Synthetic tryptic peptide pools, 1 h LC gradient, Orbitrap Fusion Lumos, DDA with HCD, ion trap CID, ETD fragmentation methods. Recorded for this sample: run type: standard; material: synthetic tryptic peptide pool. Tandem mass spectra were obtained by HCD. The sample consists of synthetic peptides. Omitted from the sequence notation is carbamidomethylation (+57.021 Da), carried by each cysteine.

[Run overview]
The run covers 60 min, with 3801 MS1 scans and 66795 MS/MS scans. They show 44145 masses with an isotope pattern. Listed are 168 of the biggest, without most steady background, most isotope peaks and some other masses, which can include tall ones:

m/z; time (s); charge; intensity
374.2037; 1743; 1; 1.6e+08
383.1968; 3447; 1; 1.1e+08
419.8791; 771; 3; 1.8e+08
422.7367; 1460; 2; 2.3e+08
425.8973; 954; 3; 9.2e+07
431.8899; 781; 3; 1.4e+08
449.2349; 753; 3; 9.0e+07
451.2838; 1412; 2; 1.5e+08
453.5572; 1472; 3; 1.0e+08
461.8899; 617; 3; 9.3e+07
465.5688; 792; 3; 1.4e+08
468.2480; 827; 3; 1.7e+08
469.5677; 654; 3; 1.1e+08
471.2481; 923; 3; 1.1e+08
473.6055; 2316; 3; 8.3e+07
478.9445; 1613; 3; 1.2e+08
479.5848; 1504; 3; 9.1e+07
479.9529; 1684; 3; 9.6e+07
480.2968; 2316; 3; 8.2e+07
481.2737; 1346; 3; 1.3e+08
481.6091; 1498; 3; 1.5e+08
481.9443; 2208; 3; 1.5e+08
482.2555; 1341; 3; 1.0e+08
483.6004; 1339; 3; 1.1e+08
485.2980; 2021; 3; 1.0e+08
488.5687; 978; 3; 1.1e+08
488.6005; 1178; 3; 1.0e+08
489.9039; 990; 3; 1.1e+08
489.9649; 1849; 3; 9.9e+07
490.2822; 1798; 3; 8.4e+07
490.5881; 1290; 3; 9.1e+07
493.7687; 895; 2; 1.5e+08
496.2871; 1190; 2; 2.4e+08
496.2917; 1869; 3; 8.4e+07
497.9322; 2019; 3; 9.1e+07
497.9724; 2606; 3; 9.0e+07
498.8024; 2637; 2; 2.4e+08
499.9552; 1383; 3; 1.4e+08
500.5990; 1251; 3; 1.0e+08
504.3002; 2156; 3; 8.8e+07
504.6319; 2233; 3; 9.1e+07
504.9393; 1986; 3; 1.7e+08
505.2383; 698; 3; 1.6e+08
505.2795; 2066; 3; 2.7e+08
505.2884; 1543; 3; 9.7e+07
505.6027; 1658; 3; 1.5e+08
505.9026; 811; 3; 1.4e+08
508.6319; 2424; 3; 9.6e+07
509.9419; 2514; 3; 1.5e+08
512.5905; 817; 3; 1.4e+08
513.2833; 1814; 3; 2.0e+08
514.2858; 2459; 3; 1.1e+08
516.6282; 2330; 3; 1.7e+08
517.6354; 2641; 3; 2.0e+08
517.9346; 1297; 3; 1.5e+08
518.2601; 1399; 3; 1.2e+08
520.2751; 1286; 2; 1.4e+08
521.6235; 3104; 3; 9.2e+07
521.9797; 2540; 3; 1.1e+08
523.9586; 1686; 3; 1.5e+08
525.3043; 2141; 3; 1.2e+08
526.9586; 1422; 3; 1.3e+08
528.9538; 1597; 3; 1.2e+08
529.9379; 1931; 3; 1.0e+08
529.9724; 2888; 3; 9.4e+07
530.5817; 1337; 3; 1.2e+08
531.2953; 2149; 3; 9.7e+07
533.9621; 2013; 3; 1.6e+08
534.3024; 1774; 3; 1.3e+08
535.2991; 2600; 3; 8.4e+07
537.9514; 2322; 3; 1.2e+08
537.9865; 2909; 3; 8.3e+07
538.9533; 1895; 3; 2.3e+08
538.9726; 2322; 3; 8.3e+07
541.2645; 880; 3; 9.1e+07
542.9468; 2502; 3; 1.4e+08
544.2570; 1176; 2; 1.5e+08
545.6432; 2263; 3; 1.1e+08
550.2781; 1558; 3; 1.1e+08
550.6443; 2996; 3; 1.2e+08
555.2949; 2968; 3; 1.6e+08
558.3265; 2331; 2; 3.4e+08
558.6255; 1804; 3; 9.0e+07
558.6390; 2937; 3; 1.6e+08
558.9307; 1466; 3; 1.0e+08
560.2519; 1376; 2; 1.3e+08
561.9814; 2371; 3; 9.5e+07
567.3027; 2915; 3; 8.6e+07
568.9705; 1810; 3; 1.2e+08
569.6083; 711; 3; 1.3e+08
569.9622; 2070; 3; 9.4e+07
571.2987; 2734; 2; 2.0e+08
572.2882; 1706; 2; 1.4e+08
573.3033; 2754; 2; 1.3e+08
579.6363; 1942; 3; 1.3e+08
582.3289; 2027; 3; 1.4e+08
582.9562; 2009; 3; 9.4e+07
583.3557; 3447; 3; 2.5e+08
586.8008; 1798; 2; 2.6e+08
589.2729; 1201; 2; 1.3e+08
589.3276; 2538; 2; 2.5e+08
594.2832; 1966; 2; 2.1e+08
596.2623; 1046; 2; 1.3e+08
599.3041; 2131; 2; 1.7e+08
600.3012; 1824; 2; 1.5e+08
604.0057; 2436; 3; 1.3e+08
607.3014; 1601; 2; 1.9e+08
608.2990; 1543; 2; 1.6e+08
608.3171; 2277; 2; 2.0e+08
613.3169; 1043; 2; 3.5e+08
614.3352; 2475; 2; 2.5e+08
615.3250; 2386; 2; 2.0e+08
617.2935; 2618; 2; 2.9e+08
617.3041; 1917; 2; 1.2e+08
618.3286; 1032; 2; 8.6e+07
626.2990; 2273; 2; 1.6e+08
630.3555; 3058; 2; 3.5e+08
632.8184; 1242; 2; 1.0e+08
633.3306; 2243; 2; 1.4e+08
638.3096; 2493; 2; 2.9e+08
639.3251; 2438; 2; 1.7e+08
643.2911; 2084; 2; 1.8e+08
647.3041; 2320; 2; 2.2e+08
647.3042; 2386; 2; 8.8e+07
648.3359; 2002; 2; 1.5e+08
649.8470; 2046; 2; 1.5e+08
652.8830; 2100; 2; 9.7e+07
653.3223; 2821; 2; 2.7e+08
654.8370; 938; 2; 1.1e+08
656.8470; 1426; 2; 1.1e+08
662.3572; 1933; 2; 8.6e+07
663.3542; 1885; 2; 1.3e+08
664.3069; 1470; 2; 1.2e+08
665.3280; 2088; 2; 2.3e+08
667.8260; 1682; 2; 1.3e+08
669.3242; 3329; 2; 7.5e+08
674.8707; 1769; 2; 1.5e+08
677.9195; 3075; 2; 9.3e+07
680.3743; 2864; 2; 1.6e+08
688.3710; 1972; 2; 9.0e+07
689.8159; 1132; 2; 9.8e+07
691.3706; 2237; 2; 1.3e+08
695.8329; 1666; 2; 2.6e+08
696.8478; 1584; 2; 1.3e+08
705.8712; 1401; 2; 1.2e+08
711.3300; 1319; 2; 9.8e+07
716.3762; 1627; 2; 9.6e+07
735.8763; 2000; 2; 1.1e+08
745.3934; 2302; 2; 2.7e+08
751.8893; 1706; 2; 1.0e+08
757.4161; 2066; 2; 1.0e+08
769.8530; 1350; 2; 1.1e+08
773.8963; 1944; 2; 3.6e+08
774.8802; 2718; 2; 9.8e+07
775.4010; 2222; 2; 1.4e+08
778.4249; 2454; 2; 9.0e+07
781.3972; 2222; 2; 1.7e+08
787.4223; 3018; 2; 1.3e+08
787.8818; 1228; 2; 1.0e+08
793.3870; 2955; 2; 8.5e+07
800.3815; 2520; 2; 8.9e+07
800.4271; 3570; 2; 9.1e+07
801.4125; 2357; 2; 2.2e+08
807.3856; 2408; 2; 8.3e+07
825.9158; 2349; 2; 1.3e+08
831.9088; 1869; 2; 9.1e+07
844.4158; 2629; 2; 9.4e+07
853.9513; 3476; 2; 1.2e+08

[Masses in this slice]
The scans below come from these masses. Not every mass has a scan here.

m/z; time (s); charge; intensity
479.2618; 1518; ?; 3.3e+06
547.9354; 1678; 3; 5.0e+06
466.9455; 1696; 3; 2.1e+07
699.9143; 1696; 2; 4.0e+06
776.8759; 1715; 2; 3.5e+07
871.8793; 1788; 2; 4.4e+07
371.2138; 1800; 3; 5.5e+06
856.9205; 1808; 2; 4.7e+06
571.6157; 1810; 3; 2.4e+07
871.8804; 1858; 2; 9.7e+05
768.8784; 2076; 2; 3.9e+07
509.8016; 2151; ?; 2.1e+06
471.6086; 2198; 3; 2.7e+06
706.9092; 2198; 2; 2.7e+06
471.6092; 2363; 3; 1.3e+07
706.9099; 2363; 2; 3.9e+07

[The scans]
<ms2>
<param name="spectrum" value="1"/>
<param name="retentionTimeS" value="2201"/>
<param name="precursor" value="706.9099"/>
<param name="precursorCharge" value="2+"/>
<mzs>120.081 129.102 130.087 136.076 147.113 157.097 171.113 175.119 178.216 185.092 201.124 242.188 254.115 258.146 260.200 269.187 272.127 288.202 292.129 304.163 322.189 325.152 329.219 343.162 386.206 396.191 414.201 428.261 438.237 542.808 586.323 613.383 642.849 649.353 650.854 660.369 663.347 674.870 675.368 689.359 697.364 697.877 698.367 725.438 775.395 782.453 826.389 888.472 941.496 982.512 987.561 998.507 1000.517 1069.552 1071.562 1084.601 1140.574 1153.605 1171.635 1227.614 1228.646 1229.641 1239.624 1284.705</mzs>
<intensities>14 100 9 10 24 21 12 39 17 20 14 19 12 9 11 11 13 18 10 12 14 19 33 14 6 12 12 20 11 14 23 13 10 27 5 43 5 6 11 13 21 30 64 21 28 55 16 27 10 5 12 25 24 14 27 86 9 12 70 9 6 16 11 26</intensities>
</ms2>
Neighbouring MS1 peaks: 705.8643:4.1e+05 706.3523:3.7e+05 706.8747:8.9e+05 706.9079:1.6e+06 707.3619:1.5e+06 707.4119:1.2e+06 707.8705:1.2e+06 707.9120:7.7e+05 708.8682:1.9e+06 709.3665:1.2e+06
Fragment ions:
ion	m/z
y1	175.12
b2	242.19
internal DGV	272.13
y2	288.20
b3	329.22
y10²⁺	542.81
y11²⁺	586.32
y12²⁺	642.85
y6	660.37
y7	775.40
y8	888.47
y9	987.56
y10	1084.60
y11-H2O	1153.61
y11	1171.64
y12	1284.71
Interpretation: KLSPVLDGVSELR
Estimated confidence: 0.99

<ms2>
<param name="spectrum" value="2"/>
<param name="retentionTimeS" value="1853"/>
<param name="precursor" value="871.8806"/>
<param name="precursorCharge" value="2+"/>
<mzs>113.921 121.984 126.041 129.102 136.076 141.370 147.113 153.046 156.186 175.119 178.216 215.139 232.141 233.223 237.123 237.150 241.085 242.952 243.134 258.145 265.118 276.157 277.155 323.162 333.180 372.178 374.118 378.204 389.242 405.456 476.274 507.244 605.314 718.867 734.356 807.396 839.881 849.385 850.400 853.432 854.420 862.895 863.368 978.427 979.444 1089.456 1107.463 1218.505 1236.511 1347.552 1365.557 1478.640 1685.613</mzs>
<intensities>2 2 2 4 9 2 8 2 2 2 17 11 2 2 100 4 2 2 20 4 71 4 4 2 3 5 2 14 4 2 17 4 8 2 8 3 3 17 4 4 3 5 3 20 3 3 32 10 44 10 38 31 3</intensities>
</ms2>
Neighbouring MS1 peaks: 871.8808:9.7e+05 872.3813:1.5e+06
Fragment ions:
ion	m/z
y1-H2O	129.10
immonium Y	136.08
y1	147.11
internal LE-CO	215.14
a2	237.12
internal LE	243.13
y2-H2O	258.15
b2	265.12
y2	276.16
internal YL	277.16
internal LEE	372.18
internal EED	374.12
b3	378.20
y3	389.24
y4	476.27
b4	507.24
y5	605.31
y6	734.36
y7	849.39
y7 isotope	850.40
precursor-NH3²⁺	863.37
y8	978.43
y8 isotope	979.44
y9-H2O	1089.46
y9	1107.46
y10-H2O	1218.51
y10	1236.51
y11-H2O	1347.55
y11	1365.56
y12	1478.64
Interpretation: TYLEEEEDEESLEK
Estimated confidence: 0.99

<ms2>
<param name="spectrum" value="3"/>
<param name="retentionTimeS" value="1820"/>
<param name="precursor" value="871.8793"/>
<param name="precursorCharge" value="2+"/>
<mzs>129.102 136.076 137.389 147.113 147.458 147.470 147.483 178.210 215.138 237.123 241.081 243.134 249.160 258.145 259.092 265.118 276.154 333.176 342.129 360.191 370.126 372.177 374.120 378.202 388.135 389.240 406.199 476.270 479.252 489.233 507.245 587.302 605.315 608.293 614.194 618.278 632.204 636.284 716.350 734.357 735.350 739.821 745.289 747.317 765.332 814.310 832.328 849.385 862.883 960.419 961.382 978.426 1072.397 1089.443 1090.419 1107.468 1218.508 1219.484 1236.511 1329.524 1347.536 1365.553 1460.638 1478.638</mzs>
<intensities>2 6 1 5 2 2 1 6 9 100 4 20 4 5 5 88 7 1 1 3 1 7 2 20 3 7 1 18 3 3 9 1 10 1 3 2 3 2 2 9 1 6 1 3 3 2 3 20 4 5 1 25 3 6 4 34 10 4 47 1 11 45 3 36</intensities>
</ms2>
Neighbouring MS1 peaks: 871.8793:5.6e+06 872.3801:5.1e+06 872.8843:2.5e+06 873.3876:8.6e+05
Same precursor as scan 2. Shared peaks include scan 2's y5, y6, y7, y8, y9, y10, y11 and y12.
Fragment ions:
ion	m/z
y1-H2O	129.10
immonium Y	136.08
y1	147.11
internal LE-CO	215.14
a2	237.12
internal EE-H2O	241.08
internal LE	243.13
y2-H2O	258.15
internal EE	259.09
b2	265.12
y2	276.15
b3-H2O	360.19
internal EEE-H2O	370.13
internal LEE	372.18
internal EED	374.12
b3	378.20
internal EEE	388.14
y3	389.24
internal YLE	406.20
y4	476.27
a4	479.25
b4-H2O	489.23
b4	507.25
y5-H2O	587.30
y5	605.32
a5	608.29
b5-H2O	618.28
b5	636.28
y6-H2O	716.35
y6	734.36
y6 isotope	735.35
y12²⁺	739.82
b6-H2O	747.32
b6	765.33
y7	849.39
y8-H2O	960.42
y8	978.43
y9	1107.47
y10-H2O	1218.51
y10-NH3	1219.48
y10	1236.51
y11-H2O	1347.54
y11	1365.55
y12-H2O	1460.64
y12	1478.64
Interpretation: TYLEEEEDEESLEK
Estimated confidence: 0.99

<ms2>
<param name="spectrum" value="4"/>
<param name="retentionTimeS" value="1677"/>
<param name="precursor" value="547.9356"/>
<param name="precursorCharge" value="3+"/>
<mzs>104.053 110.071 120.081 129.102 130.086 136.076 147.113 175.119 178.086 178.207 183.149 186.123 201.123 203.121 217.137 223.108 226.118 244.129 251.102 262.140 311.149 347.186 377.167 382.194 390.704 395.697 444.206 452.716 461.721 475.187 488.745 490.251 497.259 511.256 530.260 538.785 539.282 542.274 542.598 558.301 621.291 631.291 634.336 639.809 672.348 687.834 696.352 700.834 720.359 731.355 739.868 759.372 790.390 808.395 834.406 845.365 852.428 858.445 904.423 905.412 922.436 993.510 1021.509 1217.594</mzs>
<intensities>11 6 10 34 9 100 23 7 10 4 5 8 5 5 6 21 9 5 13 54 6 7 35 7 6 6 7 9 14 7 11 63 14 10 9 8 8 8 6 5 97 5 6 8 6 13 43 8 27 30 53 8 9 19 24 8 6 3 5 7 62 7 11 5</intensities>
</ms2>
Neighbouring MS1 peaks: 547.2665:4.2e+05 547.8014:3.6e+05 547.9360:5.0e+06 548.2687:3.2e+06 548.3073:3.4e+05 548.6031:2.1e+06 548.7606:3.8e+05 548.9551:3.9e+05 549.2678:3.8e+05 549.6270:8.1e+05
Fragment ions:
ion	m/z
immonium M	104.05
y1-H2O	129.10
y1-NH3	130.09
immonium Y	136.08
y1	147.11
internal SL	201.12
a2	223.11
y2-H2O	244.13
b2	251.10
y2	262.14
y5²⁺	311.15
y3	377.17
b7-H2O²⁺	395.70
b8-H2O²⁺	452.72
b8²⁺	461.72
internal MLDD	475.19
y4	490.25
b9²⁺	511.26
y5	621.29
y11-NH3²⁺	631.29
b5	634.34
y11²⁺	639.81
y12-NH3²⁺	687.83
y12²⁺	696.35
y6	720.36
y13-NH3²⁺	731.36
y13²⁺	739.87
b7-H2O	790.39
b7	808.40
y7	834.41
b8-H2O	904.42
b8-NH3	905.41
b8	922.44
a9	993.51
b9	1021.51
Interpretation: YSLRNSSNVMLDDK
Estimated confidence: 0.99

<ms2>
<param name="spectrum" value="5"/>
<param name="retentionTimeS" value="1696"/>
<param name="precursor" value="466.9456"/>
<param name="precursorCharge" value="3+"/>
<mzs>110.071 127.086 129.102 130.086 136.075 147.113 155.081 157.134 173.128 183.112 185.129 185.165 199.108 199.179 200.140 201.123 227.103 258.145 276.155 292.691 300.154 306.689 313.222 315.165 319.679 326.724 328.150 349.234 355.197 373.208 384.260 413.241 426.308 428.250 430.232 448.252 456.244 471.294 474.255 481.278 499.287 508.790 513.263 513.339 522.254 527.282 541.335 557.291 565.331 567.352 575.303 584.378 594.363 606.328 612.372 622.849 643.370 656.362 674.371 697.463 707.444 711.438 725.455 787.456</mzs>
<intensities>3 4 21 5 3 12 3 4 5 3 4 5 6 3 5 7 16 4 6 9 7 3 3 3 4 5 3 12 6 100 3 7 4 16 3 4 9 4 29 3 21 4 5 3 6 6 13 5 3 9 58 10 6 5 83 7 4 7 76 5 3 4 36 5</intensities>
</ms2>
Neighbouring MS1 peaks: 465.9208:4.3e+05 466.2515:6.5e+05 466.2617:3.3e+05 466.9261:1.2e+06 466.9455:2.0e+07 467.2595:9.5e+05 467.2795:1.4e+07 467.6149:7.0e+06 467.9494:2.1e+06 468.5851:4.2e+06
Fragment ions:
ion	m/z
y1-H2O	129.10
y1-NH3	130.09
y1	147.11
a2	157.13
internal VT-CO	173.13
internal VT-H2O	183.11
b2	185.13
internal TP	199.11
internal AK	200.14
internal VT	201.12
internal PE	227.10
y2-H2O	258.15
y2	276.16
internal ADL	300.15
b6²⁺	306.69
b3	313.22
internal KAD	315.17
internal TPE	328.15
y3-H2O	355.20
y3	373.21
b4	384.26
internal ADLI	413.24
internal KADL	428.25
y4-H2O	456.24
a5	471.29
y4	474.26
b5-H2O	481.28
b5	499.29
y5-H2O	557.29
y5	575.30
a6	584.38
b6-H2O	594.36
b6	612.37
y12²⁺	643.37
y6-H2O	656.36
y6	674.37
a7	697.46
b7-H2O	707.44
b7	725.46
y7	787.46
Interpretation: IAKADLIVTTPEK
Estimated confidence: 0.99

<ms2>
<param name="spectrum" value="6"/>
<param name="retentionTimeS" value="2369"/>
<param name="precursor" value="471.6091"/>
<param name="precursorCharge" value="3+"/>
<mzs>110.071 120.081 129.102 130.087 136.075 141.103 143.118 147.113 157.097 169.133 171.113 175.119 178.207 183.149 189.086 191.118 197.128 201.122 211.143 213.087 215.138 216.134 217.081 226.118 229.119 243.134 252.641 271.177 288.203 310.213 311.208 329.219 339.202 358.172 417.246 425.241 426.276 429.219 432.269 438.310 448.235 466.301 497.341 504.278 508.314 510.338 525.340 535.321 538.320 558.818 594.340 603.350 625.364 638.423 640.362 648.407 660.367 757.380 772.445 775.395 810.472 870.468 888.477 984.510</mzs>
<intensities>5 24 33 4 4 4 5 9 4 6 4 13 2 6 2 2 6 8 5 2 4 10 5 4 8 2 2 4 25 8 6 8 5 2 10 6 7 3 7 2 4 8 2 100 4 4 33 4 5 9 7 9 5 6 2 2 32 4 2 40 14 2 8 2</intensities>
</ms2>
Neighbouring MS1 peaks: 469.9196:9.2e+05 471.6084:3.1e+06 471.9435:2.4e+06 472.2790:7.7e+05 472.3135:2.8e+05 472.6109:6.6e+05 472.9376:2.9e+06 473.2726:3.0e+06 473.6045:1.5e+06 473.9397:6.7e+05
The same neutral mass as scan 1, in a different charge state, but 3 min later. Recurring here: that scan's b3, y1, y2, y6, y7 and y8.
Fragment ions:
ion	m/z
internal GV-CO	129.10
internal GV	157.10
internal PV-CO	169.13
y1	175.12
internal SE-CO	189.09
internal PV	197.13
internal LS	201.12
internal EL-CO	215.14
internal SE	217.08
internal LD	229.12
internal EL	243.13
y4²⁺	252.64
y2-NH3	271.18
y2	288.20
internal PVL	310.21
b3-H2O	311.21
b3	329.22
y3	417.25
internal PVLD	425.24
b4	426.28
a5	497.34
y4	504.28
b5-NH3	508.31
b5	525.34
y5	603.35
b6	638.42
y6	660.37
y7-H2O	757.38
y7	775.40
b8	810.47
y8-H2O	870.47
y8	888.48
Interpretation: KLSPVLDGVSELR
Estimated confidence: 0.99

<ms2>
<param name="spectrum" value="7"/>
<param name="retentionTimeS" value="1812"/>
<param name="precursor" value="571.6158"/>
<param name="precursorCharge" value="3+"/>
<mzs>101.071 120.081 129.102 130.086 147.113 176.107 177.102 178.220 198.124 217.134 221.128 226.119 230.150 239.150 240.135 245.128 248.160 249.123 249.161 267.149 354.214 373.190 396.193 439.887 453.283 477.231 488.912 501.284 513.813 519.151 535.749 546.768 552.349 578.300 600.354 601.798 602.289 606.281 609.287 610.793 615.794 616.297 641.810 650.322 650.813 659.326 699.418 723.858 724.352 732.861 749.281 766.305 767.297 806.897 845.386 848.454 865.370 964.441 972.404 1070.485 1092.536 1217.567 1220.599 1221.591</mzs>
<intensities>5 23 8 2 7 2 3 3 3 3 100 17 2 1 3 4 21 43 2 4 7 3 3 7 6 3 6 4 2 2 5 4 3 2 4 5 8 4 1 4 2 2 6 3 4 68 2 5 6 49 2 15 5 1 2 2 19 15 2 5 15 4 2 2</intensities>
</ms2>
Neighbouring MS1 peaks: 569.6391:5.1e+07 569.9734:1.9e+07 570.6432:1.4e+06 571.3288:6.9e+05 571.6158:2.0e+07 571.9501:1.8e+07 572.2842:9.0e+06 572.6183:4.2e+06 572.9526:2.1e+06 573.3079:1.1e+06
Fragment ions:
ion	m/z
immonium Q	101.07
immonium F	120.08
y1-H2O	129.10
y1-NH3	130.09
y1	147.11
internal PQ-CO	198.12
internal FP-CO	217.13
a2	221.13
internal PQ	226.12
y2-H2O	230.15
internal FP	245.13
y2	248.16
b2	249.12
y2 isotope	249.16
internal PQK	354.21
internal FPQ	373.19
b3	396.19
y11³⁺	439.89
internal PQKV	453.28
y4	477.23
y12³⁺	488.91
internal FPQK	501.28
internal CEND	519.15
y9²⁺	546.77
internal PQKVV	552.35
y10-H2O²⁺	601.80
y10-NH3²⁺	602.29
y11-H2O²⁺	650.32
y11-NH3²⁺	650.81
y11²⁺	659.33
y12-H2O²⁺	723.86
y12-H2O²⁺ isotope	724.35
y12²⁺	732.86
y6-NH3	749.28
y6	766.31
y6 isotope	767.30
y7	865.37
y8	964.44
y9	1092.54
y10	1220.60
y10 isotope	1221.59
Interpretation: TFFPQKVVCENDTK
Estimated confidence: 0.99

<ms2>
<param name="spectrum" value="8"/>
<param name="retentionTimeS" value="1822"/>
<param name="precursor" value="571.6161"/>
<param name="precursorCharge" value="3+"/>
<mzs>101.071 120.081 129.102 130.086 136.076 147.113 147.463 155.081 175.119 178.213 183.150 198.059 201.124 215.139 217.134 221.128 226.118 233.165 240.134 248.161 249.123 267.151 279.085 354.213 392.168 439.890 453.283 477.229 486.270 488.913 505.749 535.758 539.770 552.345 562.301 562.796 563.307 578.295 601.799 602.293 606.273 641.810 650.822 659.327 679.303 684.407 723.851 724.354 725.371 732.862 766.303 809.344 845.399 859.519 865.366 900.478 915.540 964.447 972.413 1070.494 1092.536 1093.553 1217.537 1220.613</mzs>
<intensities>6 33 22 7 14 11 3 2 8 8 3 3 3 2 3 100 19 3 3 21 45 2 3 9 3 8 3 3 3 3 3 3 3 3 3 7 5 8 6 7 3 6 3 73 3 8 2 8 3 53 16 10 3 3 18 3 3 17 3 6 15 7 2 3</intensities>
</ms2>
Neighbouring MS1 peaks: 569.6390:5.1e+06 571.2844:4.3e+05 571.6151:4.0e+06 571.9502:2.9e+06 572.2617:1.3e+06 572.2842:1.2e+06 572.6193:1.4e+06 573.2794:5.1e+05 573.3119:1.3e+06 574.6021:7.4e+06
The same precursor as scan 7 and at about the same time. Shared peaks include scan 7's y6, y7, y8, y9, y11²⁺, y11³⁺, y12²⁺ and y12³⁺.
Fragment ions:
ion	m/z
immonium Q	101.07
immonium F	120.08
y1-H2O	129.10
y1-NH3	130.09
y1	147.11
a2	221.13
internal PQ	226.12
y2	248.16
b2	249.12
internal PQK	354.21
y11³⁺	439.89
internal PQKV	453.28
y4	477.23
y12³⁺	488.91
internal PQKVV	552.35
y10-H2O²⁺	601.80
y10-NH3²⁺	602.29
y5	606.27
y11²⁺	659.33
y12-H2O²⁺	723.85
y12²⁺	732.86
y6	766.30
y7	865.37
y8	964.45
y9	1092.54
y9 isotope	1093.55
Interpretation: TFFPQKVVCENDTK
Estimated confidence: 0.99

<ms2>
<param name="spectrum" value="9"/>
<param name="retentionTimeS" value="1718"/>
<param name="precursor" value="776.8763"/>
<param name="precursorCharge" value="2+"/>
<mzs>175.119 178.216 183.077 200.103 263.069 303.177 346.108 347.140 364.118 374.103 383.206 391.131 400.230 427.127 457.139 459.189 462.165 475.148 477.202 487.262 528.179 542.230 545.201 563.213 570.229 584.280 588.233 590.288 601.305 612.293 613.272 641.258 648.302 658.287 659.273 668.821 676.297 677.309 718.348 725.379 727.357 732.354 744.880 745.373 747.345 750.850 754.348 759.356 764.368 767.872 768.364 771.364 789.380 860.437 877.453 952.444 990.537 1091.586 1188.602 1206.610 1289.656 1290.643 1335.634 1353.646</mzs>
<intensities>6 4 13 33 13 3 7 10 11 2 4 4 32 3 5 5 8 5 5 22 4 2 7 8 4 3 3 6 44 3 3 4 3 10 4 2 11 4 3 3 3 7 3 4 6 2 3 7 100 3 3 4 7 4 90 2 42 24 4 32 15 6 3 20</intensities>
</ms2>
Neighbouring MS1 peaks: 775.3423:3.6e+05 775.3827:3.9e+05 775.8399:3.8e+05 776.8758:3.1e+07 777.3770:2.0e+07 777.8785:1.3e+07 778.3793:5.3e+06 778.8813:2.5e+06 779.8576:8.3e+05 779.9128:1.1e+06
Fragment ions:
ion	m/z
y1	175.12
b2-NH3	183.08
b2	200.10
internal M[Oxidation]D	263.07
y3	303.18
internal M[Oxidation]DT-H2O	346.11
b3	347.14
internal M[Oxidation]DT	364.12
y4-NH3	383.21
internal QM[Oxidation]D	391.13
y4	400.23
b4	462.17
internal M[Oxidation]DTL	477.20
y5	487.26
b5-H2O	545.20
b5	563.21
y6-NH3	584.28
y6	601.31
b6-CH4SO	612.29
a6	648.30
b6-H2O	658.29
b6-NH3	659.27
b6	676.30
b6 isotope	677.31
b7-CH4SO	725.38
y13-H2O²⁺	732.35
precursor-CH4SO²⁺	744.88
precursor-CH4SO²⁺ isotope	745.37
y7-NH3	747.35
y7	764.37
precursor-H2O²⁺	767.87
precursor-NH3²⁺	768.36
b7-H2O	771.36
b7	789.38
y8	877.45
b8	952.44
y9	990.54
y10	1091.59
y11-H2O	1188.60
y11	1206.61
y12-CH4SO	1289.66
y12-CH4SO isotope	1290.64
y12-H2O	1335.63
y12	1353.65
Interpretation: AQM[Oxidation]DTLLYNSPGAR
Estimated confidence: 0.99

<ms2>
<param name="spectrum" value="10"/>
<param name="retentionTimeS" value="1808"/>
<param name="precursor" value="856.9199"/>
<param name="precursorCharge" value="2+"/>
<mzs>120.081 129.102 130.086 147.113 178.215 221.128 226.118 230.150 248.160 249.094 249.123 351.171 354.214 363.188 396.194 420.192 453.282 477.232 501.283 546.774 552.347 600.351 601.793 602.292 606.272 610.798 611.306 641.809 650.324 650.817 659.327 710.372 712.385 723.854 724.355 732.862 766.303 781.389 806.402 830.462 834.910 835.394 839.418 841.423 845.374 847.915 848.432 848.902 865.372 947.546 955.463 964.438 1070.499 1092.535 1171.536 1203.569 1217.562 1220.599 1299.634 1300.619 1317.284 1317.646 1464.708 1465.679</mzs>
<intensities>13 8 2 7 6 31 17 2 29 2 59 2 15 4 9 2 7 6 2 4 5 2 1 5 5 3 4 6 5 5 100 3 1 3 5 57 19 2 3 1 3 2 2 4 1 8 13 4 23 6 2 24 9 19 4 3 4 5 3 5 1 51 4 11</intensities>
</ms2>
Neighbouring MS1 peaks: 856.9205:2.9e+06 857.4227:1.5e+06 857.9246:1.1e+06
Same neutral mass as scan 7, in a different charge state and at about the same time. The peaks in common include scan 7's y6, y7, y8, y9, y9²⁺, y10, y11²⁺ and y12²⁺.
Fragment ions:
ion	m/z
immonium F	120.08
y1-H2O	129.10
y1-NH3	130.09
y1	147.11
a2	221.13
internal PQ	226.12
y2-H2O	230.15
y2	248.16
b2	249.12
internal PQK	354.21
y3	363.19
b3	396.19
internal PQKV	453.28
y4	477.23
internal FPQK	501.28
y9²⁺	546.77
internal PQKVV	552.35
y10-H2O²⁺	601.79
y10-NH3²⁺	602.29
y5	606.27
y10²⁺	610.80
y10²⁺ isotope	611.31
y11-H2O²⁺	650.32
y11-NH3²⁺	650.82
y11²⁺	659.33
internal PQKVVC	712.39
y12-H2O²⁺	723.85
y12-H2O²⁺ isotope	724.36
y12²⁺	732.86
y6	766.30
y13²⁺	806.40
b7-H2O	830.46
precursor-H2O²⁺	847.92
y7	865.37
y8	964.44
y9	1092.54
y10-NH3	1203.57
y10	1220.60
y11-H2O	1299.63
y11-NH3	1300.62
y11	1317.65
y12	1464.71
b12	1465.68
Interpretation: TFFPQKVVCENDTK
Estimated confidence: 0.99

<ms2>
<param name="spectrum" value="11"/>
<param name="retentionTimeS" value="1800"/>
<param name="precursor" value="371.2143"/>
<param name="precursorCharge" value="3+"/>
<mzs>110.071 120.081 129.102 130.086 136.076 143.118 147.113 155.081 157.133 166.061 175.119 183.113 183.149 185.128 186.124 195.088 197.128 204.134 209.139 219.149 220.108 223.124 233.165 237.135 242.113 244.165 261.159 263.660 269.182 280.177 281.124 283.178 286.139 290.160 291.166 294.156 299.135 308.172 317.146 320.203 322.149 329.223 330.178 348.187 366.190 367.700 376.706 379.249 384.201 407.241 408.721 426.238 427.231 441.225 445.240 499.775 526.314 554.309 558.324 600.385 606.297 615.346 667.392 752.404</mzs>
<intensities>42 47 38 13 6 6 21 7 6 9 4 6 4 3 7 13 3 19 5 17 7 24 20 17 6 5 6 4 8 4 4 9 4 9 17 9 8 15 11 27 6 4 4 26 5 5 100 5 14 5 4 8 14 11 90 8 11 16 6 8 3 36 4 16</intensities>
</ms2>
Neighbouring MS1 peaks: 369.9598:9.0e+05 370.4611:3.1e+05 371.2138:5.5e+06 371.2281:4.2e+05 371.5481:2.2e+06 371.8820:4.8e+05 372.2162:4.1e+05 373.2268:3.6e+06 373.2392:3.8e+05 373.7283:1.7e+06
Fragment ions:
ion	m/z
immonium H	110.07
immonium F	120.08
y1-H2O	129.10
y1-NH3	130.09
y1	147.11
internal PG	155.08
y2-H2O	186.12
internal HG	195.09
y2	204.13
internal VH-CO	209.14
y5²⁺	223.12
a2	233.17
internal VH	237.14
internal PGS	242.11
b2	261.16
y3	291.17
internal VHG	294.16
internal PGSG	299.14
internal HGL	308.17
y4-H2O	330.18
y4	348.19
y8-H2O²⁺	367.70
y8²⁺	376.71
internal FVH	384.20
internal VHGL	407.24
y9²⁺	426.24
y5-H2O	427.23
internal FVHG	441.23
y5	445.24
y10²⁺	499.78
a5	526.31
b5	554.31
y6	558.32
y7	615.35
b6	667.39
y8	752.40
Interpretation: LFVHGLPGSGK
Estimated confidence: 0.99

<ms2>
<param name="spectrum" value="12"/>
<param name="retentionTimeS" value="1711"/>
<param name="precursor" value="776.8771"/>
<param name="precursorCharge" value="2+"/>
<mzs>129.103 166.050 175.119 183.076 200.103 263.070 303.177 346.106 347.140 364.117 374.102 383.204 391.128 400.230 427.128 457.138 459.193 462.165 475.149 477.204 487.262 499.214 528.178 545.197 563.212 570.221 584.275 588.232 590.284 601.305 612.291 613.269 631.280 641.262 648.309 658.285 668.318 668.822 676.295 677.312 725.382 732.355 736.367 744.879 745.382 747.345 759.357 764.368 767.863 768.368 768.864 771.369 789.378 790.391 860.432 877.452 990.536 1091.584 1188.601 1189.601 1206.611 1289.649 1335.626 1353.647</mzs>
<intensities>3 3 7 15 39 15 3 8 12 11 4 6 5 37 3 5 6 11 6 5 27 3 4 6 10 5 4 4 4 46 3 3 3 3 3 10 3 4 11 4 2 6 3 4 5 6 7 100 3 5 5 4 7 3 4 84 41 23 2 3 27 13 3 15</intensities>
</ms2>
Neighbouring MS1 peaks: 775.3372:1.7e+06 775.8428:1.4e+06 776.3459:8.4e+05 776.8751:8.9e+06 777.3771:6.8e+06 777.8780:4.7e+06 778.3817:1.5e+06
Same precursor as scan 9 and at about the same time. Shared peaks include scan 9's y5, y6, y7, y8, y9, y10, y11 and y12.
Fragment ions:
ion	m/z
y1	175.12
b2-NH3	183.08
b2	200.10
internal M[Oxidation]D	263.07
y3	303.18
internal M[Oxidation]DT-H2O	346.11
b3	347.14
internal M[Oxidation]DT	364.12
y4-NH3	383.20
internal QM[Oxidation]D	391.13
y4	400.23
b4	462.17
internal M[Oxidation]DTL	477.20
y5	487.26
b5-CH4SO	499.21
b5-H2O	545.20
b5	563.21
y6-NH3	584.28
y6	601.31
b6-CH4SO	612.29
a6	648.31
b6-H2O	658.29
y12-H2O²⁺	668.32
y12-H2O²⁺ isotope	668.82
b6	676.30
b7-CH4SO	725.38
y13-H2O²⁺	732.36
precursor-CH4SO²⁺	744.88
precursor-CH4SO²⁺ isotope	745.38
y7-NH3	747.35
y7	764.37
precursor-H2O²⁺	767.86
precursor-NH3²⁺	768.37
precursor-NH3²⁺ isotope	768.86
b7-H2O	771.37
b7	789.38
b7 isotope	790.39
y8-NH3	860.43
y8	877.45
y9	990.54
y10	1091.58
y11-H2O	1188.60
y11-H2O isotope	1189.60
y11	1206.61
y12-CH4SO	1289.65
y12-H2O	1335.63
y12	1353.65
Interpretation: AQM[Oxidation]DTLLYNSPGAR
Estimated confidence: 0.99

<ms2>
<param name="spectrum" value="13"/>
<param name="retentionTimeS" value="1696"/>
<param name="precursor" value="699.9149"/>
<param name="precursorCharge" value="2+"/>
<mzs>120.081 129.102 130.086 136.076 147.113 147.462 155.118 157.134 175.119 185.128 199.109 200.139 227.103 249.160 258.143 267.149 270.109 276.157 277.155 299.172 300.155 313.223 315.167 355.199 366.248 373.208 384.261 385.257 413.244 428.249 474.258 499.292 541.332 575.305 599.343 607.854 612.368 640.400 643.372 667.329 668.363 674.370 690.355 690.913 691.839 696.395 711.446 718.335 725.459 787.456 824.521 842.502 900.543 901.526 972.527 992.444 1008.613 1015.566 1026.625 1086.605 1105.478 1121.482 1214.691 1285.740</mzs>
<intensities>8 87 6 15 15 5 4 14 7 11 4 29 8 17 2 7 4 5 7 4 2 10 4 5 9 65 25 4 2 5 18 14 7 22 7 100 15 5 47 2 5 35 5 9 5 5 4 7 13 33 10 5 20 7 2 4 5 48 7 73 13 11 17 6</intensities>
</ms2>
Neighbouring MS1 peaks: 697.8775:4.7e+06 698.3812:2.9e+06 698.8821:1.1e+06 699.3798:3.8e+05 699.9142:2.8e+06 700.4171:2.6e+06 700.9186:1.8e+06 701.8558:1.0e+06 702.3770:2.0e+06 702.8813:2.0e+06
The same neutral mass as scan 5, at another charge and at about the same time. Shared peaks include that scan's y1, y2, y3, y4, y5, y6, y7 and y12²⁺.
Fragment ions:
ion	m/z
y1-H2O	129.10
y1-NH3	130.09
y1	147.11
a2	157.13
b2	185.13
internal TP	199.11
internal AK	200.14
internal PE	227.10
y2-H2O	258.14
y2	276.16
internal ADL	300.16
b3	313.22
internal KAD	315.17
y3-H2O	355.20
b4-H2O	366.25
y3	373.21
b4	384.26
internal ADLI	413.24
internal KADL	428.25
y4	474.26
b5	499.29
y5	575.31
y11-NH3²⁺	599.34
y11²⁺	607.85
b6	612.37
y12²⁺	643.37
y6	674.37
precursor-H2O²⁺	690.91
b7	725.46
y7	787.46
b8	824.52
y8	900.54
b10-H2O	1008.61
y9	1015.57
b10	1026.63
y10	1086.61
y11	1214.69
y12	1285.74
Interpretation: IAKADLIVTTPEK
Estimated confidence: 0.99

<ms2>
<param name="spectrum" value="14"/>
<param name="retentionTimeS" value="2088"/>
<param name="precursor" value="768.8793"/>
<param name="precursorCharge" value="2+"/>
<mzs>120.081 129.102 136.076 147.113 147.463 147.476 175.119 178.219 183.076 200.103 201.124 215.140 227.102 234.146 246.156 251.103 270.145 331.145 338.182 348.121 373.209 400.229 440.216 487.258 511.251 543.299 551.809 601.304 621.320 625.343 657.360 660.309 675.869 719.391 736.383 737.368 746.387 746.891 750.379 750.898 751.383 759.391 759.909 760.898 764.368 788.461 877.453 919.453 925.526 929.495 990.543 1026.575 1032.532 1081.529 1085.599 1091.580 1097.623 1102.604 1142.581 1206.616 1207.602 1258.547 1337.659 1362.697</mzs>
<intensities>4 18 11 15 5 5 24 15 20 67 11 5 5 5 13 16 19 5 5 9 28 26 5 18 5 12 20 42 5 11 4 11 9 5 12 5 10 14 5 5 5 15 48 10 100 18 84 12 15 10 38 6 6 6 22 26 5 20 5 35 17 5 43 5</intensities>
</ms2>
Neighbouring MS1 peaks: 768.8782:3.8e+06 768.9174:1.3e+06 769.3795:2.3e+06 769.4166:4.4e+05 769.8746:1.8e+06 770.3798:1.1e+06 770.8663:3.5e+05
Against scan 9, the neutral mass is about 15.99 Da lighter. Shared peaks include that scan's y4, y5, y6, y7, y8, y9, y10 and y11. Shifted by that mass: that scan's b3 to 331.15, b6 to 660.31, y12 to 1337.66.
Fragment ions:
ion	m/z
immonium Y	136.08
y1	175.12
b2-NH3	183.08
b2	200.10
internal TL	215.14
y2	246.16
b3	331.15
internal MDT	348.12
y4	400.23
y5	487.26
y6	601.30
b6	660.31
y7	764.37
y8	877.45
y9	990.54
y10	1091.58
y11	1206.62
y11 isotope	1207.60
y12	1337.66
Interpretation: AQMDTLLYNSPGAR
Estimated confidence: 0.99

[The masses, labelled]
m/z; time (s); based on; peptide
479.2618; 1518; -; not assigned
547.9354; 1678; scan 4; YSLRNSSNVMLDDK
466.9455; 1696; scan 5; IAKADLIVTTPEK
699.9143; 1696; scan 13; IAKADLIVTTPEK
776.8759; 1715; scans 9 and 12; AQM[Oxidation]DTLLYNSPGAR
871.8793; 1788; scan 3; TYLEEEEDEESLEK
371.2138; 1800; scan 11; LFVHGLPGSGK
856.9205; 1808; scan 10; TFFPQKVVCENDTK
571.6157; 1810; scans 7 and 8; TFFPQKVVCENDTK
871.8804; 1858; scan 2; TYLEEEEDEESLEK
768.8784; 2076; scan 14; AQMDTLLYNSPGAR
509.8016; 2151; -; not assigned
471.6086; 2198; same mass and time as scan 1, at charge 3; KLSPVLDGVSELR
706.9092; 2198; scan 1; KLSPVLDGVSELR
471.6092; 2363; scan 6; KLSPVLDGVSELR
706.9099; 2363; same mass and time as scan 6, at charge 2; KLSPVLDGVSELR